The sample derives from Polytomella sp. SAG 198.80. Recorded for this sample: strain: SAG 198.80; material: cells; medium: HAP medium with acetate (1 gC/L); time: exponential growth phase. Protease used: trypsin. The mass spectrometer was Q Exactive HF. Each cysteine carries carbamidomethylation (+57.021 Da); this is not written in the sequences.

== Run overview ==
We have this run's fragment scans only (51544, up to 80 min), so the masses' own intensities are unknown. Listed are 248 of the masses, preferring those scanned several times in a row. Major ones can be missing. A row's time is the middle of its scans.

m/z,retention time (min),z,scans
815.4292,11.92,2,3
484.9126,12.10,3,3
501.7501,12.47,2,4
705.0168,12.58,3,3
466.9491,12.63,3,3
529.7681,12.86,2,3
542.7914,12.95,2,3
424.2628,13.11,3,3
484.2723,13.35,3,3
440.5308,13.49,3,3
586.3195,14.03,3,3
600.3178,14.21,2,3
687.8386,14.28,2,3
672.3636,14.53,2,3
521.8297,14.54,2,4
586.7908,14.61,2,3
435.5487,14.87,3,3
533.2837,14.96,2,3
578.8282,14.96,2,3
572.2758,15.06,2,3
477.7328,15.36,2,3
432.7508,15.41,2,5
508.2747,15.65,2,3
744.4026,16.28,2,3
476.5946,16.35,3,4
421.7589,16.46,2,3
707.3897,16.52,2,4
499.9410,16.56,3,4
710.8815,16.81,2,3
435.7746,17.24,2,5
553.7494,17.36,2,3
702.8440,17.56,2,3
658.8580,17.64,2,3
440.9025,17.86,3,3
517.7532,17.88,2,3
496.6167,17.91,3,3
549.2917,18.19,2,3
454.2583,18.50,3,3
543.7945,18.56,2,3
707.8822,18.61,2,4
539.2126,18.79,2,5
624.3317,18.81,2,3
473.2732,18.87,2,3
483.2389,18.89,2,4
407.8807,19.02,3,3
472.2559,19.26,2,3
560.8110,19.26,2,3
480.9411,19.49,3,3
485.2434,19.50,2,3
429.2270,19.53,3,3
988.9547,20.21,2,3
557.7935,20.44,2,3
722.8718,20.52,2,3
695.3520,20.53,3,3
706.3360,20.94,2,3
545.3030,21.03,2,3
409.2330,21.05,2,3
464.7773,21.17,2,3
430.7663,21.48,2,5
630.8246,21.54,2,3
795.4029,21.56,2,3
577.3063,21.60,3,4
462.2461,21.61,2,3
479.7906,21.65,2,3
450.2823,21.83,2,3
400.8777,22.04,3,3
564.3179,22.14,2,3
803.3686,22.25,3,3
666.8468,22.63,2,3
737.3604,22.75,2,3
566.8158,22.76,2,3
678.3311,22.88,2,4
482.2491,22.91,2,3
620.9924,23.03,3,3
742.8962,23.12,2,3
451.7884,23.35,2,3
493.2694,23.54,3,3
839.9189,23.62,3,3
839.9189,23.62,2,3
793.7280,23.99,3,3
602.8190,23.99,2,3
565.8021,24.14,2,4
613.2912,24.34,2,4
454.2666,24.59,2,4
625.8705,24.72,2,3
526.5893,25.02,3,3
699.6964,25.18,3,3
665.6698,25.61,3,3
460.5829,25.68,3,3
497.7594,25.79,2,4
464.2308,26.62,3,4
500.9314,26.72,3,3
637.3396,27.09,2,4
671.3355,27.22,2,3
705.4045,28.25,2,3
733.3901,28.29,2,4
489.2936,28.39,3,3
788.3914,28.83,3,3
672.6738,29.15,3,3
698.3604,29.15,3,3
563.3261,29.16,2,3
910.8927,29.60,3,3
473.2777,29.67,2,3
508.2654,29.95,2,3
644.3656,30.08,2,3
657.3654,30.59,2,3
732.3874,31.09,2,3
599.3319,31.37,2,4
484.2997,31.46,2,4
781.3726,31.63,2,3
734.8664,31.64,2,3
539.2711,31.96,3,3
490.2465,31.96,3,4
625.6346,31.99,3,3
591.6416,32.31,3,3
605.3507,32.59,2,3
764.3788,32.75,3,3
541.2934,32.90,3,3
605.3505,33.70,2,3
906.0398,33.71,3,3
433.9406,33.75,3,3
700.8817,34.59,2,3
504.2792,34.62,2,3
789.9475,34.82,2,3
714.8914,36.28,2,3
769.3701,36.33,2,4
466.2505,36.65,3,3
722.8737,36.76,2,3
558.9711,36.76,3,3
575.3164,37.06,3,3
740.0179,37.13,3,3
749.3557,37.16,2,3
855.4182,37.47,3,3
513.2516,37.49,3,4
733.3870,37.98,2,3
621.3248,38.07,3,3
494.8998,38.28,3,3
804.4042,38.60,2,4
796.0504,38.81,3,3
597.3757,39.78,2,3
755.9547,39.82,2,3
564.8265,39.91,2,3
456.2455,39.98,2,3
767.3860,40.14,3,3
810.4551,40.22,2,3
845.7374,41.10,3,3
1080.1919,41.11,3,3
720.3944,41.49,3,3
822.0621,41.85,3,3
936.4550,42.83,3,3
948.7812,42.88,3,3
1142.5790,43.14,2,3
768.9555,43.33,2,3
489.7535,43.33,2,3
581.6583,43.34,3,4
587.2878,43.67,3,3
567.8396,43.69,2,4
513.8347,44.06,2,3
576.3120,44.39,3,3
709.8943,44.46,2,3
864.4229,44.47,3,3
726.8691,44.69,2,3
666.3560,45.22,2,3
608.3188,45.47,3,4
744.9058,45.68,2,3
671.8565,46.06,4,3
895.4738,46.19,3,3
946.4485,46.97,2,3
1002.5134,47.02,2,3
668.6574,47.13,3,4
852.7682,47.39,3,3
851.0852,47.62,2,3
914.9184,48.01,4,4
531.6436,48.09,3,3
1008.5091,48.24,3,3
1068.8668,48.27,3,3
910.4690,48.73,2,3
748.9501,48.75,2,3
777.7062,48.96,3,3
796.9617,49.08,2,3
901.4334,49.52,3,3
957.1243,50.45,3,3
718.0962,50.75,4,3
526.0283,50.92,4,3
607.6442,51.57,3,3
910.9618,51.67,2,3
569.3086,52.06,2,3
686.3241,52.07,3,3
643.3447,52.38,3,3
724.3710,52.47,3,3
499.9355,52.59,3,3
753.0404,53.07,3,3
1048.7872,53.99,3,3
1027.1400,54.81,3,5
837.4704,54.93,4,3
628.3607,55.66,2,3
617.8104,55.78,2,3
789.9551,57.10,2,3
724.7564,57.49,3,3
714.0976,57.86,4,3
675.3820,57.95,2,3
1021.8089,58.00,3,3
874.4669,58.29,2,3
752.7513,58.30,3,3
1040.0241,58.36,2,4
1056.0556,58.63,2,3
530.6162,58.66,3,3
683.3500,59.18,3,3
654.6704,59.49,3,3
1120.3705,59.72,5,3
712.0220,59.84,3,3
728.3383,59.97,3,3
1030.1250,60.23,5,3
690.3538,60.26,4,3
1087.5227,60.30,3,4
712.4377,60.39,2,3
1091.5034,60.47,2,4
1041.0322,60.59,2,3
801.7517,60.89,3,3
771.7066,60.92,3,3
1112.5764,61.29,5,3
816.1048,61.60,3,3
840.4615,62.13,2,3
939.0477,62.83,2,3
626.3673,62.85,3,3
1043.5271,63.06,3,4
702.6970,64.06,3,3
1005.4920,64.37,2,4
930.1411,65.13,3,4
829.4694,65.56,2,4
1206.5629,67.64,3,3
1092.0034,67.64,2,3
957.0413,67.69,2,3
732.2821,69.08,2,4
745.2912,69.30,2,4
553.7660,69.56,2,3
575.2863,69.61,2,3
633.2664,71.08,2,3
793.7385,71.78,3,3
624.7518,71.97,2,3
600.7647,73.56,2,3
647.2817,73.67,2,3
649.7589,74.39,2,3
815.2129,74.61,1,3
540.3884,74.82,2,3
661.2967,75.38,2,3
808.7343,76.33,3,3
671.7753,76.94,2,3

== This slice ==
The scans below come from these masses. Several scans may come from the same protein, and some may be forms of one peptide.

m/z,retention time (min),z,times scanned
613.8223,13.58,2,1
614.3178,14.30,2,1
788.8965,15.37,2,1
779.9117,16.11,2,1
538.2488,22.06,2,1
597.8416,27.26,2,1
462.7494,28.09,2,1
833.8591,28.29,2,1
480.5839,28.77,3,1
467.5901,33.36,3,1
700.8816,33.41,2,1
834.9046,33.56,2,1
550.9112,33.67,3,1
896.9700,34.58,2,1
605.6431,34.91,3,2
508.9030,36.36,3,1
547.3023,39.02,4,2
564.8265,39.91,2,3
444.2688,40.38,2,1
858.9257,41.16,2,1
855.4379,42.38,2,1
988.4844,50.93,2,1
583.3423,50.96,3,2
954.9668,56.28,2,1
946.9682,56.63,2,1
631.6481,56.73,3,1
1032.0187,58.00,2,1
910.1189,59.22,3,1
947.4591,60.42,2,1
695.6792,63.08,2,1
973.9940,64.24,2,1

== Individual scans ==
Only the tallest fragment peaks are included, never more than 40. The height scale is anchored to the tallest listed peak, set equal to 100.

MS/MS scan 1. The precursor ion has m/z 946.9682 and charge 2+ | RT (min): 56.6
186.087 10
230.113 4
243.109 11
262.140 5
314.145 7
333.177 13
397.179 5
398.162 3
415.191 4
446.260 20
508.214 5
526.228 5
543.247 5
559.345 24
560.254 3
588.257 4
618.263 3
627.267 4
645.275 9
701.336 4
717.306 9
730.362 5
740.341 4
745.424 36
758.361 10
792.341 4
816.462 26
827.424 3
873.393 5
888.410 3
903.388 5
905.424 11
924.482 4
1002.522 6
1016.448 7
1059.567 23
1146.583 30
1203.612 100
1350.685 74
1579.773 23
Best hit: NAGATQFGSGWAWLLADK 99%
What each peak is:
186.087 10 b2
230.113 4 int(TQ)
243.109 11 b3
262.140 5 y2
314.145 7 b4
333.177 13 y3
397.179 5 b5-H2O
398.162 3 b5-NH3
415.191 4 b5
446.260 20 y4
508.214 5 ?
526.228 5 b6-NH3
543.247 5 b6
559.345 24 y5
560.254 3 ?
588.257 4 ?
618.263 3 ?
627.267 4 ?
645.275 9 ?
701.336 4 ?
717.306 9 ?
730.362 5 ?
740.341 4 ?
745.424 36 y6
758.361 10 ?
792.341 4 ?
816.462 26 y7
827.424 3 ?
873.393 5 b10-H2O
888.410 3 ?
903.388 5 ?
905.424 11 ?
924.482 4 ?
1002.522 6 ?
1016.448 7 ?
1059.567 23 y9
1146.583 30 y10
1203.612 100 y11
1350.685 74 y12
1579.773 23 ?

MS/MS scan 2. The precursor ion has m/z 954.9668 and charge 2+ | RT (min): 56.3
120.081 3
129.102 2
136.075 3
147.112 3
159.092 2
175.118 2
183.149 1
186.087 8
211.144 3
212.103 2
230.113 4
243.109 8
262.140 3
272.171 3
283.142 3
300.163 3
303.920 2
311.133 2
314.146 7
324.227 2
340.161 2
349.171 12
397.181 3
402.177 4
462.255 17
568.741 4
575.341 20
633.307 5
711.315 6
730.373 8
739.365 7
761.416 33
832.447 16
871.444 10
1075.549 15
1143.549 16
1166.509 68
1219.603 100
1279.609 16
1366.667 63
Best hit: not identified

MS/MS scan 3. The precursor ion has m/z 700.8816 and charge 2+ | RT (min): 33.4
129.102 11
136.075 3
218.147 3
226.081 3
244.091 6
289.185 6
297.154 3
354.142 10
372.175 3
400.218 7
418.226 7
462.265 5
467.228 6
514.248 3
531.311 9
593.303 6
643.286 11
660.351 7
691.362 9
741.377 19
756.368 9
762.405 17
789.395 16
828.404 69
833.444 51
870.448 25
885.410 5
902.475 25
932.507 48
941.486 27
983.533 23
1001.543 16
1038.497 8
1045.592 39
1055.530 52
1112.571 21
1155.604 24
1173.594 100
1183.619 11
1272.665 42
Best hit: KVGDVLEEIEAAK 99%
What each peak is:
129.102 11 y1-H2O
136.075 3 ?
218.147 3 y2
226.081 3 ?
244.091 6 ?
289.185 6 y3
297.154 3 ?
354.142 10 ?
372.175 3 int(LEE)
400.218 7 b4
418.226 7 y4
462.265 5 ?
467.228 6 ?
514.248 3 ?
531.311 9 y5
593.303 6 ?
643.286 11 ?
660.351 7 y6
691.362 9 ?
741.377 19 ?
756.368 9 ?
762.405 17 ?
789.395 16 y7
828.404 69 ?
833.444 51 ?
870.448 25 b8
885.410 5 ?
902.475 25 y8
932.507 48 ?
941.486 27 ?
983.533 23 b9
1001.543 16 y9
1038.497 8 ?
1045.592 39 ?
1055.530 52 ?
1112.571 21 b10
1155.604 24 ?
1173.594 100 y11
1183.619 11 b11
1272.665 42 y12

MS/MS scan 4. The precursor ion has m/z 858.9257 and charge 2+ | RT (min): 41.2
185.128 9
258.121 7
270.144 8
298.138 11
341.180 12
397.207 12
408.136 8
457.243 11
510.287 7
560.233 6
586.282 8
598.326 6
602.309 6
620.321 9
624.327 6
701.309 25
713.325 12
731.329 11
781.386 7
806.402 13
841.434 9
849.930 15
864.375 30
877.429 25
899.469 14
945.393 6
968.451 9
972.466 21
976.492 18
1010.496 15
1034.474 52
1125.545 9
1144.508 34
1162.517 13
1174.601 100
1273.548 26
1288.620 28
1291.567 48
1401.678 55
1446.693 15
Best hit: IALQEQGLYDEYFK 99%
What each peak is:
185.128 9 b2
258.121 7 ?
270.144 8 ?
298.138 11 ?
341.180 12 ?
397.207 12 ?
408.136 8 int(YDE)
457.243 11 y3
510.287 7 ?
560.233 6 ?
586.282 8 y4
598.326 6 ?
602.309 6 ?
620.321 9 ?
624.327 6 ?
701.309 25 y5
713.325 12 ?
731.329 11 ?
781.386 7 ?
806.402 13 ?
841.434 9 ?
849.930 15 prec-H2O 2+
864.375 30 y6
877.429 25 ?
899.469 14 ?
945.393 6 ?
968.451 9 ?
972.466 21 ?
976.492 18 ?
1010.496 15 ?
1034.474 52 y8
1125.545 9 ?
1144.508 34 y9-H2O
1162.517 13 y9
1174.601 100 ?
1273.548 26 y10-H2O
1288.620 28 ?
1291.567 48 y10
1401.678 55 ?
1446.693 15 ?

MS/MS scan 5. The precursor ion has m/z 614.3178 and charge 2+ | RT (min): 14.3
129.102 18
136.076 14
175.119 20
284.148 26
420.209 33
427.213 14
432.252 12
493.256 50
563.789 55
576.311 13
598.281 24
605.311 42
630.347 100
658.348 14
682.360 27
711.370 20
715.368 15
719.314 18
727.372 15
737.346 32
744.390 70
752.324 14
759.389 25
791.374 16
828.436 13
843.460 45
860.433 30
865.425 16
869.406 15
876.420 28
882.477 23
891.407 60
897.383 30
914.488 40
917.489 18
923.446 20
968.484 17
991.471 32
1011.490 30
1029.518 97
Best hit: TPN(deam)AVNPITDGK 99%
What each peak is:
129.102 18 y1-H2O
136.076 14 ?
175.119 20 ?
284.148 26 ?
420.209 33 y4
427.213 14 ?
432.252 12 ?
493.256 50 ?
563.789 55 y11 2+
576.311 13 ?
598.281 24 b6
605.311 42 prec-H2O 2+
630.347 100 y6
658.348 14 ?
682.360 27 ?
711.370 20 ?
715.368 15 ?
719.314 18 ?
727.372 15 y7-NH3
737.346 32 ?
744.390 70 y7
752.324 14 ?
759.389 25 ?
791.374 16 ?
828.436 13 ?
843.460 45 y8
860.433 30 ?
865.425 16 ?
869.406 15 ?
876.420 28 ?
882.477 23 ?
891.407 60 ?
897.383 30 ?
914.488 40 y9
917.489 18 ?
923.446 20 ?
968.484 17 ?
991.471 32 ?
1011.490 30 ?
1029.518 97 y10

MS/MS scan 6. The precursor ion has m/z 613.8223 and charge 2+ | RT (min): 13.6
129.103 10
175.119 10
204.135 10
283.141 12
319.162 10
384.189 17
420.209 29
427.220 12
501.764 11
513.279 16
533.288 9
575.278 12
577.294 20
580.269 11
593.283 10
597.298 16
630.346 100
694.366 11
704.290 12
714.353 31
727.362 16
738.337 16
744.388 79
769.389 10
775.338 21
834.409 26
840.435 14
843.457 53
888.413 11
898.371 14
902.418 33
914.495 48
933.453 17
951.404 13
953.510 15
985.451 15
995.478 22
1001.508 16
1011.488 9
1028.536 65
Compared with scan 5, this peptide measures about 0.99 Da lighter. Recurring here: that scan's y4, y6, y7, y8 and y9. Moved by the same mass: that scan's b6 to 597.30, y10 to 1028.54.
Best hit: TPNAVNPITDGK 99%
What each peak is:
129.103 10 y1-H2O
175.119 10 ?
204.135 10 y2
283.141 12 int(PNA)
319.162 10 y3
384.189 17 b4
420.209 29 y4
427.220 12 int(PITD)
501.764 11 ?
513.279 16 ?
533.288 9 ?
575.278 12 ?
577.294 20 ?
580.269 11 b6-NH3
593.283 10 ?
597.298 16 b6
630.346 100 y6
694.366 11 ?
704.290 12 ?
714.353 31 ?
727.362 16 y7-NH3
738.337 16 ?
744.388 79 y7
769.389 10 ?
775.338 21 ?
834.409 26 ?
840.435 14 ?
843.457 53 y8
888.413 11 ?
898.371 14 ?
902.418 33 ?
914.495 48 y9
933.453 17 ?
951.404 13 ?
953.510 15 ?
985.451 15 ?
995.478 22 ?
1001.508 16 ?
1011.488 9 ?
1028.536 65 y10

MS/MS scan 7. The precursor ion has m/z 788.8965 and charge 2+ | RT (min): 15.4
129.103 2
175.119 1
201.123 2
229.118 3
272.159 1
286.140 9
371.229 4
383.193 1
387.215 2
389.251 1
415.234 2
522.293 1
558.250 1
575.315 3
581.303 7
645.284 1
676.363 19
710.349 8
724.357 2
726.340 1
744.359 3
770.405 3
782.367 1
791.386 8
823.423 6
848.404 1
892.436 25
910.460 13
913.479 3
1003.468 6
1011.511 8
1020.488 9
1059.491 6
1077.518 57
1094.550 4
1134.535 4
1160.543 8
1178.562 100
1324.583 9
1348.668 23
Best hit: VEGITGQTDTGETLR 99%
What each peak is:
129.103 2 ?
175.119 1 y1
201.123 2 a2
229.118 3 b2
272.159 1 int(GIT)
286.140 9 b3
371.229 4 ?
383.193 1 ?
387.215 2 ?
389.251 1 y3
415.234 2 ?
522.293 1 ?
558.250 1 ?
575.315 3 y5
581.303 7 ?
645.284 1 ?
676.363 19 y6
710.349 8 ?
724.357 2 ?
726.340 1 ?
744.359 3 ?
770.405 3 ?
782.367 1 ?
791.386 8 y7
823.423 6 ?
848.404 1 ?
892.436 25 y8
910.460 13 ?
913.479 3 ?
1003.468 6 y9-NH3
1011.511 8 ?
1020.488 9 y9
1059.491 6 b11
1077.518 57 y10
1094.550 4 ?
1134.535 4 ?
1160.543 8 y11-H2O
1178.562 100 y11
1324.583 9 ?
1348.668 23 y13

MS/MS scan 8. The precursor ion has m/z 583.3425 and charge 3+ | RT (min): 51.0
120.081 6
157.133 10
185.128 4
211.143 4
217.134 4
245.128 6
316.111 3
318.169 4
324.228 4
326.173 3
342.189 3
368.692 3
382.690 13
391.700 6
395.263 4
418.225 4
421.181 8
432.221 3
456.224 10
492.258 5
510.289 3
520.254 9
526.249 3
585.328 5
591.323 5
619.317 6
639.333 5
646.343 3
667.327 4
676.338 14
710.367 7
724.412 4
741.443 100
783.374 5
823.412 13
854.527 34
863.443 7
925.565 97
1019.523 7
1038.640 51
Best hit: AIAEDPLLALPMLKPR 90%
What each peak is:
120.081 6 ?
157.133 10 a2
185.128 4 b2
211.143 4 int(PL)
217.134 4 ?
245.128 6 ?
316.111 3 int(AED)
318.169 4 ?
324.228 4 int(PLL)
326.173 3 int(DPL)
342.189 3 ?
368.692 3 ?
382.690 13 ?
391.700 6 ?
395.263 4 int(PLLA)
418.225 4 ?
421.181 8 ?
432.221 3 ?
456.224 10 ?
492.258 5 ?
510.289 3 ?
520.254 9 ?
526.249 3 ?
585.328 5 ?
591.323 5 ?
619.317 6 ?
639.333 5 ?
646.343 3 ?
667.327 4 ?
676.338 14 ?
710.367 7 b7
724.412 4 y6-NH3
741.443 100 y6
783.374 5 ?
823.412 13 ?
854.527 34 y7
863.443 7 ?
925.565 97 y8
1019.523 7 ?
1038.640 51 y9

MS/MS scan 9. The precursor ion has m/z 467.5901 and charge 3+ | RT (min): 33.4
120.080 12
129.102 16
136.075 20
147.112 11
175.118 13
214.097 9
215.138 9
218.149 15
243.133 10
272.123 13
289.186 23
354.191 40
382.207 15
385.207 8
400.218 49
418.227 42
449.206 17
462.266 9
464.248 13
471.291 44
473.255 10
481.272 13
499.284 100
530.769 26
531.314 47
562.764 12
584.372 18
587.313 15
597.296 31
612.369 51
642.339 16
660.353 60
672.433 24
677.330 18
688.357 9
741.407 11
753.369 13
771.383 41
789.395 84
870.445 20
Same neutral mass as scan 3, at another charge and at about the same time. The peaks in common include scan 3's b4, b8, y2, y3, y4, y5, y6 and y7.
Best hit: KVGDVLEEIEAAK 99%
What each peak is:
120.080 12 ?
129.102 16 y1-H2O
136.075 20 ?
147.112 11 y1
175.118 13 ?
214.097 9 ?
215.138 9 int(LE-CO)
218.149 15 y2
243.133 10 int(LE)
272.123 13 int(VGD)
289.186 23 y3
354.191 40 ?
382.207 15 b4-H2O
385.207 8 int(GDVL)
400.218 49 b4
418.227 42 y4
449.206 17 ?
462.266 9 ?
464.248 13 ?
471.291 44 a5
473.255 10 ?
481.272 13 b5-H2O
499.284 100 b5
530.769 26 ?
531.314 47 y5
562.764 12 ?
584.372 18 a6
587.313 15 ?
597.296 31 ?
612.369 51 b6
642.339 16 y6-H2O
660.353 60 y6
672.433 24 ?
677.330 18 ?
688.357 9 ?
741.407 11 b7
753.369 13 ?
771.383 41 y7-H2O
789.395 84 y7
870.445 20 b8

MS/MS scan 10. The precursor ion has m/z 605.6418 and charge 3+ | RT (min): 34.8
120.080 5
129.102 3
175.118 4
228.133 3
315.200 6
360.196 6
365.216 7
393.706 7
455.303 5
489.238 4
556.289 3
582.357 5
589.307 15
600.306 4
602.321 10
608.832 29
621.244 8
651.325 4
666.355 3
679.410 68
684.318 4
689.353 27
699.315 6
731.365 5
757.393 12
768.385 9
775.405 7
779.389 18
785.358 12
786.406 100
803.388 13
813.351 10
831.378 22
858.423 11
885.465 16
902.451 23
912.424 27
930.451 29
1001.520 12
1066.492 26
Best hit: VGTPEDPIVVPSLEGQR plus a sodium ion in place of a proton (+21.982 Da), site not determined 90%
What each peak is:
120.080 5 ?
129.102 3 a2
175.118 4 y1
228.133 3 ?
315.200 6 ?
360.196 6 y3
365.216 7 ?
393.706 7 y7 2+
455.303 5 ?
489.238 4 y4
556.289 3 ?
582.357 5 ?
589.307 15 ?
600.306 4 ?
602.321 10 y5
608.832 29 ?
621.244 8 b6
651.325 4 ?
666.355 3 y12 2+
679.410 68 ?
684.318 4 ?
689.353 27 y6
699.315 6 ?
731.365 5 ?
757.393 12 ?
768.385 9 y7-H2O
775.405 7 ?
779.389 18 y14 2+
785.358 12 ?
786.406 100 y7
803.388 13 a8
813.351 10 ?
831.378 22 b8
858.423 11 y16 2+
885.465 16 y8
902.451 23 a9
912.424 27 b9-H2O
930.451 29 b9
1001.520 12 ?
1066.492 26 ?

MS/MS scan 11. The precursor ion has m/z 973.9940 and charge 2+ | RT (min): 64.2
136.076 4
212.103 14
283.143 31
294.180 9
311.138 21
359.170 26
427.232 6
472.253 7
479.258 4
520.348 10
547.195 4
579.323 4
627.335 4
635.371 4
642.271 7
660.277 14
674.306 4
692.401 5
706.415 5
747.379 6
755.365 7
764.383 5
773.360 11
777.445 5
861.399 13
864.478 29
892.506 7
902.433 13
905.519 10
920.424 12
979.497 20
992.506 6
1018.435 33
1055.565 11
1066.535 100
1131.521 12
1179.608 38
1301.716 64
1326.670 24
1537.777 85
Best hit: FYVPNFISDSAADLIFK 99%
What each peak is:
136.076 4 imm Y
212.103 14 int(PN)
283.143 31 a2
294.180 9 y2
311.138 21 b2
359.170 26 int(PNF)
427.232 6 ?
472.253 7 int(PNFI)
479.258 4 ?
520.348 10 y4
547.195 4 ?
579.323 4 ?
627.335 4 ?
635.371 4 y5
642.271 7 ?
660.277 14 ?
674.306 4 int(PNFISD)
692.401 5 ?
706.415 5 y6
747.379 6 ?
755.365 7 ?
764.383 5 ?
773.360 11 ?
777.445 5 y7
861.399 13 ?
864.478 29 y8
892.506 7 ?
902.433 13 ?
905.519 10 ?
920.424 12 ?
979.497 20 y9
992.506 6 ?
1018.435 33 ?
1055.565 11 ?
1066.535 100 y10
1131.521 12 ?
1179.608 38 y11
1301.716 64 ?
1326.670 24 y12
1537.777 85 y14

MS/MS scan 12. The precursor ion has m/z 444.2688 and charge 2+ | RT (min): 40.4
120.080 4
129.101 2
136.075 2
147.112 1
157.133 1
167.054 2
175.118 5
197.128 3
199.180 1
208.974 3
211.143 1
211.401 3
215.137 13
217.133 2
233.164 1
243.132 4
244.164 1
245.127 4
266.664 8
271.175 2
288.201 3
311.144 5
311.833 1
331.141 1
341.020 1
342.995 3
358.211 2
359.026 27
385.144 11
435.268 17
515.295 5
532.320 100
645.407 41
Best hit: EIILMLR 55%
What each peak is:
120.080 4 ?
129.101 2 ?
136.075 2 ?
147.112 1 ?
157.133 1 ?
167.054 2 ?
175.118 5 y1
197.128 3 ?
199.180 1 ?
208.974 3 ?
211.143 1 ?
211.401 3 ?
215.137 13 a2
217.133 2 ?
233.164 1 ?
243.132 4 b2
244.164 1 ?
245.127 4 ?
266.664 8 y4 2+
271.175 2 y2-NH3
288.201 3 y2
311.144 5 ?
311.833 1 ?
331.141 1 ?
341.020 1 ?
342.995 3 ?
358.211 2 int(ILM)
359.026 27 ?
385.144 11 ?
435.268 17 prec-H2O 2+
515.295 5 y4-NH3
532.320 100 y4
645.407 41 y5

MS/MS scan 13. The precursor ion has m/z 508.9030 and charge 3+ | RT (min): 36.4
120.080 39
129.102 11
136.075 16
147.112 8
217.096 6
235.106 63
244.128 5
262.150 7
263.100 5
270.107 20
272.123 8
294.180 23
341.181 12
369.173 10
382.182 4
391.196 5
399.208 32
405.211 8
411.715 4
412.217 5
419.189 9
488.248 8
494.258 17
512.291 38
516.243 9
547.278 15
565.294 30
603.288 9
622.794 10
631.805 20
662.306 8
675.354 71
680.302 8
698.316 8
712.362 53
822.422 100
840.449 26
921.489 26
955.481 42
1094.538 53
Best hit: DFGSYDKFAAEFK 99%
What each peak is:
120.080 39 imm F
129.102 11 y1-H2O
136.075 16 imm Y
147.112 8 y1
217.096 6 ?
235.106 63 a2
244.128 5 int(DK)
262.150 7 ?
263.100 5 b2
270.107 20 ?
272.123 8 int(AAE)
294.180 23 y2
341.181 12 ?
369.173 10 ?
382.182 4 ?
391.196 5 int(DKF)
399.208 32 ?
405.211 8 y3-H2O
411.715 4 ?
412.217 5 y7-NH3 2+
419.189 9 int(FAAE)
488.248 8 ?
494.258 17 y4
512.291 38 ?
516.243 9 ?
547.278 15 ?
565.294 30 y5
603.288 9 y10 2+
622.794 10 y11-H2O 2+
631.805 20 y11 2+
662.306 8 ?
675.354 71 ?
680.302 8 ?
698.316 8 ?
712.362 53 y6
822.422 100 ?
840.449 26 y7
921.489 26 ?
955.481 42 y8
1094.538 53 ?

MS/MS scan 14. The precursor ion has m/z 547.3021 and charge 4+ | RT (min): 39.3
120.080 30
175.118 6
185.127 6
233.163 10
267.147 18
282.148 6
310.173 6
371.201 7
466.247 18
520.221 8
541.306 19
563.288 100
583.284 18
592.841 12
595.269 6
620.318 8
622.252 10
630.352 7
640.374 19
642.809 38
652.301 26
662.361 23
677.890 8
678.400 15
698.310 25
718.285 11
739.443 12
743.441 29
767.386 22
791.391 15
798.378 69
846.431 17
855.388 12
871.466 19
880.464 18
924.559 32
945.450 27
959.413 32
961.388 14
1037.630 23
Best hit: no reliable match

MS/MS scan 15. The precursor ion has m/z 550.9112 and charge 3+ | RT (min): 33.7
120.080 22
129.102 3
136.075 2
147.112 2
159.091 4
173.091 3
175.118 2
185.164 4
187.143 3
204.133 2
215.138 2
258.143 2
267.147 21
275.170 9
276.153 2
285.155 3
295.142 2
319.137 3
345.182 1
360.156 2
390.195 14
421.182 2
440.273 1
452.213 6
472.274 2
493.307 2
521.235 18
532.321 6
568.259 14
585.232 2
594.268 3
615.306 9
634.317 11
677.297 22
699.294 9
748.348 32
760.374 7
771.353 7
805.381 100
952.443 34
Best hit: ELWHEAWMYEEK 90%
What each peak is:
120.080 22 ?
129.102 3 y1-H2O
136.075 2 imm Y
147.112 2 y1
159.091 4 imm W
173.091 3 ?
175.118 2 ?
185.164 4 ?
187.143 3 ?
204.133 2 ?
215.138 2 a2
258.143 2 y2-H2O
267.147 21 ?
275.170 9 ?
276.153 2 y2
285.155 3 ?
295.142 2 ?
319.137 3 ?
345.182 1 ?
360.156 2 ?
390.195 14 ?
421.182 2 ?
440.273 1 ?
452.213 6 ?
472.274 2 ?
493.307 2 ?
521.235 18 ?
532.321 6 ?
568.259 14 y4
585.232 2 ?
594.268 3 ?
615.306 9 ?
634.317 11 ?
677.297 22 b5-H2O
699.294 9 y5
748.348 32 b6-H2O
760.374 7 ?
771.353 7 ?
805.381 100 ?
952.443 34 b7

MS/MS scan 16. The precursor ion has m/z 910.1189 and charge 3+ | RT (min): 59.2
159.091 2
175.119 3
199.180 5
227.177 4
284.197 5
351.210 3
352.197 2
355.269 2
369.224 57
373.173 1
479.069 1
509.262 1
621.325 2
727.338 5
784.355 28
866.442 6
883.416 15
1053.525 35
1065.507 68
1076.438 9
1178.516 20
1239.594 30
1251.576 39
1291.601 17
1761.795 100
Best hit: IIGVTDPEDDTIVVWGLVGENDPPR with a sodium ion in place of a proton (+21.982 Da) (unlocalised) 90%
What each peak is:
159.091 2 imm W
175.119 3 y1
199.180 5 a2
227.177 4 b2
284.197 5 b3
351.210 3 ?
352.197 2 y3-NH3
355.269 2 ?
369.224 57 y3
373.173 1 int(GVTD)
479.069 1 ?
509.262 1 ?
621.325 2 ?
727.338 5 y6
784.355 28 y7
866.442 6 ?
883.416 15 y8
1053.525 35 y10
1065.507 68 y19 2+
1076.438 9 ?
1178.516 20 b11
1239.594 30 y11
1251.576 39 y23 2+
1291.601 17 b12
1761.795 100 ?

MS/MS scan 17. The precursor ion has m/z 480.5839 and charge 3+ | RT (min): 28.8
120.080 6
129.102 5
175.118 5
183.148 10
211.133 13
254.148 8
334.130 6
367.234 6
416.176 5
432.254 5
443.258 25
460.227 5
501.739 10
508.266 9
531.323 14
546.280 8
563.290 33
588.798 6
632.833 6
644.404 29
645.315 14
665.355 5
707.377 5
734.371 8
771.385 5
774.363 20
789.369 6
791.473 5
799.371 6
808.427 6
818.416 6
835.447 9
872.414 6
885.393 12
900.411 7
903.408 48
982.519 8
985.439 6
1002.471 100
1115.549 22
Best hit: VQPIVEEHFWR 99%
What each peak is:
120.080 6 imm F
129.102 5 ?
175.118 5 y1
183.148 10 ?
211.133 13 ?
254.148 8 ?
334.130 6 ?
367.234 6 ?
416.176 5 ?
432.254 5 ?
443.258 25 ?
460.227 5 ?
501.739 10 y7 2+
508.266 9 y3
531.323 14 ?
546.280 8 ?
563.290 33 ?
588.798 6 ?
632.833 6 ?
644.404 29 ?
645.315 14 y4
665.355 5 ?
707.377 5 ?
734.371 8 ?
771.385 5 ?
774.363 20 y5
789.369 6 ?
791.473 5 ?
799.371 6 ?
808.427 6 ?
818.416 6 ?
835.447 9 ?
872.414 6 ?
885.393 12 y6-H2O
900.411 7 ?
903.408 48 y6
982.519 8 ?
985.439 6 y7-NH3
1002.471 100 y7
1115.549 22 y8

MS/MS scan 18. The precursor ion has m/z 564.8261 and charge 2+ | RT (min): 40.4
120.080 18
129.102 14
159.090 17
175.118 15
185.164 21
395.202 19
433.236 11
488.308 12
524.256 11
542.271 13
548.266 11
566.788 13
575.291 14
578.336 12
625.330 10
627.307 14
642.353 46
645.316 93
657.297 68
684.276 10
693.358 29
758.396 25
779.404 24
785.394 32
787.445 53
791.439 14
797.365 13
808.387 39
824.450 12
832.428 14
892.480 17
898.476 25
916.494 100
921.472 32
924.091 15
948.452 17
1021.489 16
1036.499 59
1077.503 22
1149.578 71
Best hit: VLEGLELLDK 70%
What each peak is:
120.080 18 ?
129.102 14 y1-H2O
159.090 17 ?
175.118 15 ?
185.164 21 a2
395.202 19 ?
433.236 11 ?
488.308 12 y4
524.256 11 ?
542.271 13 ?
548.266 11 ?
566.788 13 ?
575.291 14 ?
578.336 12 ?
625.330 10 ?
627.307 14 ?
642.353 46 ?
645.316 93 ?
657.297 68 ?
684.276 10 ?
693.358 29 ?
758.396 25 ?
779.404 24 ?
785.394 32 ?
787.445 53 y7
791.439 14 ?
797.365 13 ?
808.387 39 ?
824.450 12 ?
832.428 14 ?
892.480 17 ?
898.476 25 y8-H2O
916.494 100 y8
921.472 32 ?
924.091 15 ?
948.452 17 ?
1021.489 16 ?
1036.499 59 ?
1077.503 22 ?
1149.578 71 ?

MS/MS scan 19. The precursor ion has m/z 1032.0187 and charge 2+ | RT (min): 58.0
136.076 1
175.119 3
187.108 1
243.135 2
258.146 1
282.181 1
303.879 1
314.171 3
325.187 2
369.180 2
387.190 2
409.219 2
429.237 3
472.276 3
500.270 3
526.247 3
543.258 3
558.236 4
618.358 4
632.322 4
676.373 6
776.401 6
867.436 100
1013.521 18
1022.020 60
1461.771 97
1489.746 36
Best hit: not identified

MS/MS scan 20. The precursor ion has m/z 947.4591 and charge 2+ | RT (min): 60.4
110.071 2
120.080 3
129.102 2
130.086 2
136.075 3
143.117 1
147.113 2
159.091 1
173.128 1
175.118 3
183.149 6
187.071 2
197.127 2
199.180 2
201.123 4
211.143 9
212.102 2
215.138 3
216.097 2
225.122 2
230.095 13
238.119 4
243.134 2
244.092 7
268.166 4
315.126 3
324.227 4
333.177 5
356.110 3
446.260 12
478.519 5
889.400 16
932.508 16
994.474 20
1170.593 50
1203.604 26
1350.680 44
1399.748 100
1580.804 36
Against scan 1, the neutral mass is about 0.98 Da heavier. Recurring here: scan 1's y3, y4, y11 and y12. Shifted by that mass: that scan's b2 to 187.07, b3 to 244.09, b4 to 315.13.
Best hit: N(deam)AGATQFGSGWAWLLADK 85%
What each peak is:
110.071 2 ?
120.080 3 imm F
129.102 2 y1-H2O
130.086 2 y1-NH3
136.075 3 ?
143.117 1 ?
147.113 2 y1
159.091 1 imm W
173.128 1 ?
175.118 3 ?
183.149 6 ?
187.071 2 b2
197.127 2 ?
199.180 2 ?
201.123 4 ?
211.143 9 ?
212.102 2 ?
215.138 3 ?
216.097 2 a3
225.122 2 ?
230.095 13 ?
238.119 4 ?
243.134 2 ?
244.092 7 b3
268.166 4 ?
315.126 3 b4
324.227 4 ?
333.177 5 y3
356.110 3 ?
446.260 12 y4
478.519 5 ?
889.400 16 ?
932.508 16 ?
994.474 20 ?
1170.593 50 ?
1203.604 26 y11
1350.680 44 y12
1399.748 100 ?
1580.804 36 ?

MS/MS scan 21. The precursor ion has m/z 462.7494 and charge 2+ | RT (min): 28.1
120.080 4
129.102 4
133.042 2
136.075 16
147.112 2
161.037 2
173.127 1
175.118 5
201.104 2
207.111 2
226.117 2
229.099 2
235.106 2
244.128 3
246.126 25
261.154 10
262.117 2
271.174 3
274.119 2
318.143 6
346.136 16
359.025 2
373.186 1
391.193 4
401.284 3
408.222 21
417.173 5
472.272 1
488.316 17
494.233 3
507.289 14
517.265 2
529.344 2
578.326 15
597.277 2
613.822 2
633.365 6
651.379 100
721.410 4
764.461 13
Best hit: CIYSILR 99%
What each peak is:
120.080 4 ?
129.102 4 ?
133.042 2 a1
136.075 16 imm Y
147.112 2 ?
161.037 2 ?
173.127 1 ?
175.118 5 y1
201.104 2 ?
207.111 2 ?
226.117 2 ?
229.099 2 ?
235.106 2 ?
244.128 3 ?
246.126 25 a2
261.154 10 ?
262.117 2 ?
271.174 3 y2-NH3
274.119 2 b2
318.143 6 ?
346.136 16 ?
359.025 2 ?
373.186 1 ?
391.193 4 ?
401.284 3 y3
408.222 21 ?
417.173 5 ?
472.272 1 ?
488.316 17 y4
494.233 3 ?
507.289 14 ?
517.265 2 ?
529.344 2 ?
578.326 15 ?
597.277 2 ?
613.822 2 ?
633.365 6 y5-H2O
651.379 100 y5
721.410 4 ?
764.461 13 y6

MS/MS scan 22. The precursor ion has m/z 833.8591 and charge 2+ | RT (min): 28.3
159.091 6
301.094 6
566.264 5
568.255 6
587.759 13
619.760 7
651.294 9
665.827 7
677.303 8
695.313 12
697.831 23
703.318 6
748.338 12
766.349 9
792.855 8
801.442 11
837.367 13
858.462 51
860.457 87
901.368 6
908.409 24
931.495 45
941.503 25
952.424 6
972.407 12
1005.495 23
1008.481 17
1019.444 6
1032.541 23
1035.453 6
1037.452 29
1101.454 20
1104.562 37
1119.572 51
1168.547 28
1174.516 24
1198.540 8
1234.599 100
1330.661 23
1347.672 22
Best hit: ELWHEAWM(ox)YEEK 90%
What each peak is:
159.091 6 imm W
301.094 6 ?
566.264 5 b4
568.255 6 y4
587.759 13 y9-CH4SO 2+
619.760 7 y9 2+
651.294 9 y5-CH4SO
665.827 7 ?
677.303 8 b5-H2O
695.313 12 b5
697.831 23 ?
703.318 6 ?
748.338 12 b6-H2O
766.349 9 b6
792.855 8 ?
801.442 11 ?
837.367 13 y6-CH4SO
858.462 51 ?
860.457 87 ?
901.368 6 y6
908.409 24 y7-CH4SO
931.495 45 ?
941.503 25 ?
952.424 6 b7
972.407 12 y7
1005.495 23 ?
1008.481 17 ?
1019.444 6 ?
1032.541 23 ?
1035.453 6 ?
1037.452 29 y8-CH4SO
1101.454 20 y8
1104.562 37 ?
1119.572 51 ?
1168.547 28 ?
1174.516 24 y9-CH4SO
1198.540 8 ?
1234.599 100 ?
1330.661 23 ?
1347.672 22 ?

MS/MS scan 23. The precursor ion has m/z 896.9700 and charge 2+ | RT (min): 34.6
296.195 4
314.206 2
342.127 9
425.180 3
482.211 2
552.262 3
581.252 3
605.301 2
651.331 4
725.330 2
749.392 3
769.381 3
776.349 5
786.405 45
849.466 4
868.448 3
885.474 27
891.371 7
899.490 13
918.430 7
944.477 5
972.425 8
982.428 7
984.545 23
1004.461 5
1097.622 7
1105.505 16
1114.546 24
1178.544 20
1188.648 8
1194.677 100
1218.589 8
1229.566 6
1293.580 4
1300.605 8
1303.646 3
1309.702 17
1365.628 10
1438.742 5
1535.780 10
Best hit: VGTPEDPIVVPSLEGQR 99%
What each peak is:
296.195 4 int(VVP)
314.206 2 ?
342.127 9 int(PED)
425.180 3 ?
482.211 2 ?
552.262 3 int(PEDPI)
581.252 3 b6-H2O
605.301 2 ?
651.331 4 int(PEDPIV)
725.330 2 ?
749.392 3 ?
769.381 3 y7-NH3
776.349 5 ?
786.405 45 y7
849.466 4 ?
868.448 3 y8-NH3
885.474 27 y8
891.371 7 ?
899.490 13 ?
918.430 7 ?
944.477 5 ?
972.425 8 ?
982.428 7 ?
984.545 23 y9
1004.461 5 ?
1097.622 7 y10
1105.505 16 ?
1114.546 24 ?
1178.544 20 ?
1188.648 8 ?
1194.677 100 y11
1218.589 8 ?
1229.566 6 ?
1293.580 4 ?
1300.605 8 ?
1303.646 3 ?
1309.702 17 y12
1365.628 10 ?
1438.742 5 y13
1535.780 10 ?

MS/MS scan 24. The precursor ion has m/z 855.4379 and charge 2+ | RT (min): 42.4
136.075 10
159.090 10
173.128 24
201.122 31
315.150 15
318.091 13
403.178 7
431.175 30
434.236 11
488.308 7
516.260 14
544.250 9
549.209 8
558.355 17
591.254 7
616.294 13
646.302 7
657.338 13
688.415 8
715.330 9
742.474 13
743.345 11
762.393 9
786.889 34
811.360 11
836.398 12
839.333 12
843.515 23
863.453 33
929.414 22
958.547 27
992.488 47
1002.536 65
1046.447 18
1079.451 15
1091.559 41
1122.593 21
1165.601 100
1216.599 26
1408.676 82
Best hit: LSDDIYAQDSIDLLK selected as M+1 90%
What each peak is:
136.075 10 imm Y
159.090 10 ?
173.128 24 a2
201.122 31 b2
315.150 15 ?
318.091 13 int(SDD)
403.178 7 a4
431.175 30 b4
434.236 11 ?
488.308 7 y4
516.260 14 a5
544.250 9 b5
549.209 8 ?
558.355 17 ?
591.254 7 ?
616.294 13 ?
646.302 7 ?
657.338 13 ?
688.415 8 y6
715.330 9 ?
742.474 13 ?
743.345 11 ?
762.393 9 ?
786.889 34 ?
811.360 11 ?
836.398 12 ?
839.333 12 ?
843.515 23 ?
863.453 33 ?
929.414 22 ?
958.547 27 ?
992.488 47 ?
1002.536 65 y9
1046.447 18 ?
1079.451 15 ?
1091.559 41 ?
1122.593 21 ?
1165.601 100 y10
1216.599 26 ?
1408.676 82 ?

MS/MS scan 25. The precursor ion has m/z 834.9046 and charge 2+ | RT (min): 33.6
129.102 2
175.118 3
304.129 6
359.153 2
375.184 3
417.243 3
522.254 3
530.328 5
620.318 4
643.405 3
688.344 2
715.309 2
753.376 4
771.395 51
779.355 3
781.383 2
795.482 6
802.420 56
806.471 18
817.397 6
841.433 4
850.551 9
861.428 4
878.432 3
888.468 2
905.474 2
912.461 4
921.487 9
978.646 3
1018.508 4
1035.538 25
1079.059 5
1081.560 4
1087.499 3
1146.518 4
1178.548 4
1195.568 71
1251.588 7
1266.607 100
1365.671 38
Best hit: VGM(ox)VACNDYLLLER 99%
What each peak is:
129.102 2 a2
175.118 3 y1
304.129 6 b3
359.153 2 ?
375.184 3 ?
417.243 3 y3
522.254 3 ?
530.328 5 y4
620.318 4 ?
643.405 3 y5
688.344 2 ?
715.309 2 ?
753.376 4 ?
771.395 51 ?
779.355 3 ?
781.383 2 ?
795.482 6 ?
802.420 56 ?
806.471 18 y6
817.397 6 ?
841.433 4 ?
850.551 9 ?
861.428 4 ?
878.432 3 ?
888.468 2 ?
905.474 2 ?
912.461 4 ?
921.487 9 y7
978.646 3 ?
1018.508 4 y8-NH3
1035.538 25 y8
1079.059 5 ?
1081.560 4 ?
1087.499 3 ?
1146.518 4 ?
1178.548 4 y9-NH3
1195.568 71 y9
1251.588 7 ?
1266.607 100 y10
1365.671 38 y11

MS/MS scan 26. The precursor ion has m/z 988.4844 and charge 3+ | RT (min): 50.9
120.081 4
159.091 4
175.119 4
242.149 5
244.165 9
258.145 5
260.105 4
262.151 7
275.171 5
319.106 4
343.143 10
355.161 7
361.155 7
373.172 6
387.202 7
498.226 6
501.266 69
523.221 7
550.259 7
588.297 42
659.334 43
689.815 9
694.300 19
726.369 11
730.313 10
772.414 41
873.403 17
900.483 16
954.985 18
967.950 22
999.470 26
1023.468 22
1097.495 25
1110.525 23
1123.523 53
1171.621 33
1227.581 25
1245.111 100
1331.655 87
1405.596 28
Best hit: VGTDIEDNKCSWLICSALQIASPEQK selected as M+1 90%
What each peak is:
120.081 4 ?
159.091 4 imm W
175.119 4 ?
242.149 5 int(LQ)
244.165 9 ?
258.145 5 b3
260.105 4 ?
262.151 7 ?
275.171 5 y2
319.106 4 int(CSA)
343.143 10 int(ICS-H2O)
355.161 7 b4-H2O
361.155 7 int(ICS)
373.172 6 b4
387.202 7 int(SWL)
498.226 6 ?
501.266 69 y4
523.221 7 ?
550.259 7 ?
588.297 42 y5
659.334 43 y6
689.815 9 ?
694.300 19 b12-H2O 2+
726.369 11 ?
730.313 10 b7
772.414 41 y7
873.403 17 ?
900.483 16 y8
954.985 18 ?
967.950 22 ?
999.470 26 ?
1023.468 22 b18-NH3 2+
1097.495 25 ?
1110.525 23 ?
1123.523 53 ?
1171.621 33 y11
1227.581 25 ?
1245.111 100 ?
1331.655 87 y12
1405.596 28 b12

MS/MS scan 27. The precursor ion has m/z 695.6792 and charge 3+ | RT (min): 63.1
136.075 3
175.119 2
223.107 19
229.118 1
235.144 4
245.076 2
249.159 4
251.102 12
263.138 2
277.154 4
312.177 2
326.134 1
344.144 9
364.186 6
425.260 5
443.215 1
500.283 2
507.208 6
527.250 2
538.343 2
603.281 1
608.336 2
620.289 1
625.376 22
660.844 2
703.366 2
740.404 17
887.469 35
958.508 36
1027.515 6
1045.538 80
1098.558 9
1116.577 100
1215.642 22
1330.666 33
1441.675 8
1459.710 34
Best hit: none found

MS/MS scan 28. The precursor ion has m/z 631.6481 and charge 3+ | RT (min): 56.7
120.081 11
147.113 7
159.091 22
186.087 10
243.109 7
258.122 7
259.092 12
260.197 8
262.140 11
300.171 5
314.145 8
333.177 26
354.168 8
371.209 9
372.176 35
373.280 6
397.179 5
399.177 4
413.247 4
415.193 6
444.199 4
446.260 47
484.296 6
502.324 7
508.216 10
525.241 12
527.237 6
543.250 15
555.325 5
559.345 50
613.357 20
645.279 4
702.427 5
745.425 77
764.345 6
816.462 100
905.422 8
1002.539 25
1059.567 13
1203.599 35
Same neutral mass as scan 1, at another charge and at about the same time. The peaks in common include scan 1's b6, y2, y3, y4, y5, y6, y7 and y9.
Best hit: NAGATQFGSGWAWLLADK 99%
What each peak is:
120.081 11 imm F
147.113 7 y1
159.091 22 imm W
186.087 10 b2
243.109 7 b3
258.122 7 int(WA)
259.092 12 ?
260.197 8 ?
262.140 11 y2
300.171 5 int(WL)
314.145 8 b4
333.177 26 y3
354.168 8 ?
371.209 9 int(AWL)
372.176 35 ?
373.280 6 ?
397.179 5 b5-H2O
399.177 4 ?
413.247 4 ?
415.193 6 b5
444.199 4 ?
446.260 47 y4
484.296 6 ?
502.324 7 ?
508.216 10 ?
525.241 12 b6-H2O
527.237 6 ?
543.250 15 b6
555.325 5 ?
559.345 50 y5
613.357 20 ?
645.279 4 ?
702.427 5 ?
745.425 77 y6
764.345 6 ?
816.462 100 y7
905.422 8 ?
1002.539 25 y8
1059.567 13 y9
1203.599 35 ?

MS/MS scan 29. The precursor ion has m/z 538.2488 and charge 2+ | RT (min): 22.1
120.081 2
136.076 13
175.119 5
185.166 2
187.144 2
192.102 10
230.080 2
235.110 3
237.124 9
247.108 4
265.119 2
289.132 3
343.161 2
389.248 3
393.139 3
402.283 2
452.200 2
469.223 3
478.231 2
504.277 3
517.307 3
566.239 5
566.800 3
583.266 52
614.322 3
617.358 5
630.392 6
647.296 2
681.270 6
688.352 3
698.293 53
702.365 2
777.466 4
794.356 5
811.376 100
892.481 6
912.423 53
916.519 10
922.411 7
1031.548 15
Best hit: YTLDNYMR 99%
What each peak is:
120.081 2 ?
136.076 13 imm Y
175.119 5 y1
185.166 2 ?
187.144 2 ?
192.102 10 ?
230.080 2 ?
235.110 3 ?
237.124 9 a2
247.108 4 b2-H2O
265.119 2 b2
289.132 3 y2-NH3
343.161 2 int(LDN)
389.248 3 ?
393.139 3 int(DNY)
402.283 2 ?
452.200 2 y3-NH3
469.223 3 y3
478.231 2 ?
504.277 3 ?
517.307 3 ?
566.239 5 y4-NH3
566.800 3 ?
583.266 52 y4
614.322 3 ?
617.358 5 ?
630.392 6 ?
647.296 2 ?
681.270 6 y5-NH3
688.352 3 ?
698.293 53 y5
702.365 2 ?
777.466 4 ?
794.356 5 y6-NH3
811.376 100 y6
892.481 6 ?
912.423 53 y7
916.519 10 ?
922.411 7 ?
1031.548 15 ?

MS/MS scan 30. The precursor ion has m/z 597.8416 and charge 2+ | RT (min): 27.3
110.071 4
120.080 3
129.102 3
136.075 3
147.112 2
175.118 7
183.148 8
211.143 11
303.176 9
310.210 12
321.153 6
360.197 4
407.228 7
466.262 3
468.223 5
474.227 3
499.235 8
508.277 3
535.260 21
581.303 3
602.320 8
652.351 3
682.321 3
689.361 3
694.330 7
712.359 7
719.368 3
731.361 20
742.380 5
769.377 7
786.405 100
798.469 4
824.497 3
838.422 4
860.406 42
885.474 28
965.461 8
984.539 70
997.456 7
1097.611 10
Compared with scan 23, the neutral mass is about 598.26 Da lighter. Recurring here: that scan's y7, y8 and y9.
Best hit: PIVVPSLEGQR 99%
What each peak is:
110.071 4 ?
120.080 3 ?
129.102 3 ?
136.075 3 ?
147.112 2 ?
175.118 7 y1
183.148 8 a2
211.143 11 b2
303.176 9 y2
310.210 12 b3
321.153 6 ?
360.197 4 y3
407.228 7 ?
466.262 3 ?
468.223 5 ?
474.227 3 ?
499.235 8 ?
508.277 3 ?
535.260 21 ?
581.303 3 ?
602.320 8 y5
652.351 3 ?
682.321 3 ?
689.361 3 y6
694.330 7 ?
712.359 7 ?
719.368 3 ?
731.361 20 ?
742.380 5 ?
769.377 7 y7-NH3
786.405 100 y7
798.469 4 ?
824.497 3 ?
838.422 4 ?
860.406 42 ?
885.474 28 y8
965.461 8 ?
984.539 70 y9
997.456 7 ?
1097.611 10 ?

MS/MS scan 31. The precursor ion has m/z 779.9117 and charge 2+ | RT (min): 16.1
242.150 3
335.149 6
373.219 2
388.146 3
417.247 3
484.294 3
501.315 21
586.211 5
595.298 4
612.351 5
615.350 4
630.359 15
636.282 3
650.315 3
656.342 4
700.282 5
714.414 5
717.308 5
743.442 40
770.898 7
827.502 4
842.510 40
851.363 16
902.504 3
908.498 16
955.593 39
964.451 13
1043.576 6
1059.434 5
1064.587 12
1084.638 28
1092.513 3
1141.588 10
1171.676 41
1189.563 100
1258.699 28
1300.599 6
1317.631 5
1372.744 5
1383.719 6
Best hit: DANSSELVLEPTRK 99%
What each peak is:
242.150 3 ?
335.149 6 ?
373.219 2 ?
388.146 3 b4
417.247 3 ?
484.294 3 ?
501.315 21 y4
586.211 5 b6-H2O
595.298 4 ?
612.351 5 y5-H2O
615.350 4 ?
630.359 15 y5
636.282 3 ?
650.315 3 ?
656.342 4 ?
700.282 5 b7-NH3
714.414 5 ?
717.308 5 b7
743.442 40 y6
770.898 7 prec-H2O 2+
827.502 4 ?
842.510 40 y7
851.363 16 ?
902.504 3 ?
908.498 16 ?
955.593 39 y8
964.451 13 ?
1043.576 6 ?
1059.434 5 ?
1064.587 12 ?
1084.638 28 y9
1092.513 3 ?
1141.588 10 ?
1171.676 41 y10
1189.563 100 ?
1258.699 28 y11
1300.599 6 ?
1317.631 5 ?
1372.744 5 y12
1383.719 6 ?

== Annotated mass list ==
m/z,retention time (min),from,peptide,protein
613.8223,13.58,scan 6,TPNAVNPITDGK,Superoxide dismutase (A6XGW3)
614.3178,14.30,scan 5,TPN(deam)AVNPITDGK,Superoxide dismutase (A6XGW3)
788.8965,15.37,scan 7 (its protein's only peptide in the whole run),VEGITGQTDTGETLR,poly(A)-specific ribonuclease (A0A7S0YMY9) (rests on one peptide)
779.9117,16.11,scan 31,DANSSELVLEPTRK,Uncharacterized protein (A0A6U0WT60)
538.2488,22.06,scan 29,YTLDNYMR,Farnesyl diphosphate synthase (A0A7S0UVJ1)
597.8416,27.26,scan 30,PIVVPSLEGQR,Uncharacterized protein (A0A6U0WT60)
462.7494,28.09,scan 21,CIYSILR,Farnesyl diphosphate synthase (A0A7S0UVJ1)
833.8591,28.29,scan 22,ELWHEAWM(ox)YEEK,Uncharacterized protein (A0A6U0WT60)
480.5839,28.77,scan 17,VQPIVEEHFWR,Dynamin N-terminal domain-containing protein (A0A7S0UNL7)
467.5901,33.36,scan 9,KVGDVLEEIEAAK,Uncharacterized protein (A0A6U0WT60)
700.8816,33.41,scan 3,KVGDVLEEIEAAK,Uncharacterized protein (A0A6U0WT60)
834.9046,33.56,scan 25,VGM(ox)VACNDYLLLER,Farnesyl diphosphate synthase (A0A7S0UVJ1)
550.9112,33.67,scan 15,ELWHEAWMYEEK,Uncharacterized protein (A0A6U0WT60)
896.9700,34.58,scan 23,VGTPEDPIVVPSLEGQR,Uncharacterized protein (A0A6U0WT60)
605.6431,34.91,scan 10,VGTPEDPIVVPSLEGQR + a sodium ion in place of a proton (+21.982 Da) (site open),Uncharacterized protein (A0A6U0WT60)
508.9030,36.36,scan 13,DFGSYDKFAAEFK,Superoxide dismutase (A6XGW3)
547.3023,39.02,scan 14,unlabelled,-
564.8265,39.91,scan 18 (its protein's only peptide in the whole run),VLEGLELLDK (uncertain),"Peptidyl-prolyl cis-trans isomerase (A0A7S0UUL1), if the peptide is right (rests on one peptide)"
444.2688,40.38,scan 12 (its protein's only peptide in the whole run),EIILMLR (uncertain),"Cilia- and flagella-associated protein 99 (A0A7S0V777), if the peptide is right (rests on one peptide)"
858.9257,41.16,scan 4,IALQEQGLYDEYFK,Dynamin N-terminal domain-containing protein (A0A7S0UNL7)
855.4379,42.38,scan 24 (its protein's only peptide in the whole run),LSDDIYAQDSIDLLK selected as M+1,poly(A)-specific ribonuclease (A0A7S0YMY9) (rests on one peptide)
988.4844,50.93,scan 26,VGTDIEDNKCSWLICSALQIASPEQK selected as M+1,Farnesyl diphosphate synthase (A0A7S0UVJ1)
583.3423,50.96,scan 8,AIAEDPLLALPMLKPR,Dynamin N-terminal domain-containing protein (A0A7S0UNL7)
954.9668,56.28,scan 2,unlabelled,-
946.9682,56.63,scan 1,NAGATQFGSGWAWLLADK,Superoxide dismutase (A6XGW3)
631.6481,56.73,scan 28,NAGATQFGSGWAWLLADK,Superoxide dismutase (A6XGW3)
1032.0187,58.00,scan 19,unlabelled,-
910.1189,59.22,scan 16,IIGVTDPEDDTIVVWGLVGENDPPR with a sodium ion in place of a proton (+21.982 Da) (unlocalised),Uncharacterized protein (A0A6U0WT60)
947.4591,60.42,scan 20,N(deam)AGATQFGSGWAWLLADK,Superoxide dismutase (A6XGW3)
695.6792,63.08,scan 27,unlabelled,-
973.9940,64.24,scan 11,FYVPNFISDSAADLIFK,Uncharacterized protein (A0A7S0UZ06)

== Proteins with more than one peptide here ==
- Scans 1, 5, 6, 13, 20 and 28: 3 peptides of Superoxide dismutase (A6XGW3, Polytomella parva). These scans cover residues 88-118 and 127-138 of its 156 residues.
- Scans 3, 9, 10, 15, 16, 22, 23, 30 and 31: 6 peptides of Uncharacterized protein (PPAR00522_LOCUS13487, A0A6U0WT60, Polytomella parva). These scans cover residues 52-65, 74-127 and 146-158 of its 164 residues.
- Scans 4, 8 and 17: 3 peptides of Dynamin N-terminal domain-containing protein (PPAR00522_LOCUS1543, A0A7S0UNL7, Polytomella parva). These scans cover residues 49-64, 377-387 and 431-444 of its 451 residues.
- Scans 7 and 24: 2 peptides of poly(A)-specific ribonuclease (PPAR00522_LOCUS17299, A0A7S0YMY9, Polytomella parva). These scans cover residues 2-16 and 111-125 of its 273 residues.
- Scans 21, 25, 26 and 29: 4 peptides of Farnesyl diphosphate synthase (PPAR00522_LOCUS9153, A0A7S0UVJ1, Polytomella parva). These scans cover residues 125-145, 189-196 and 259-284 of its 353 residues.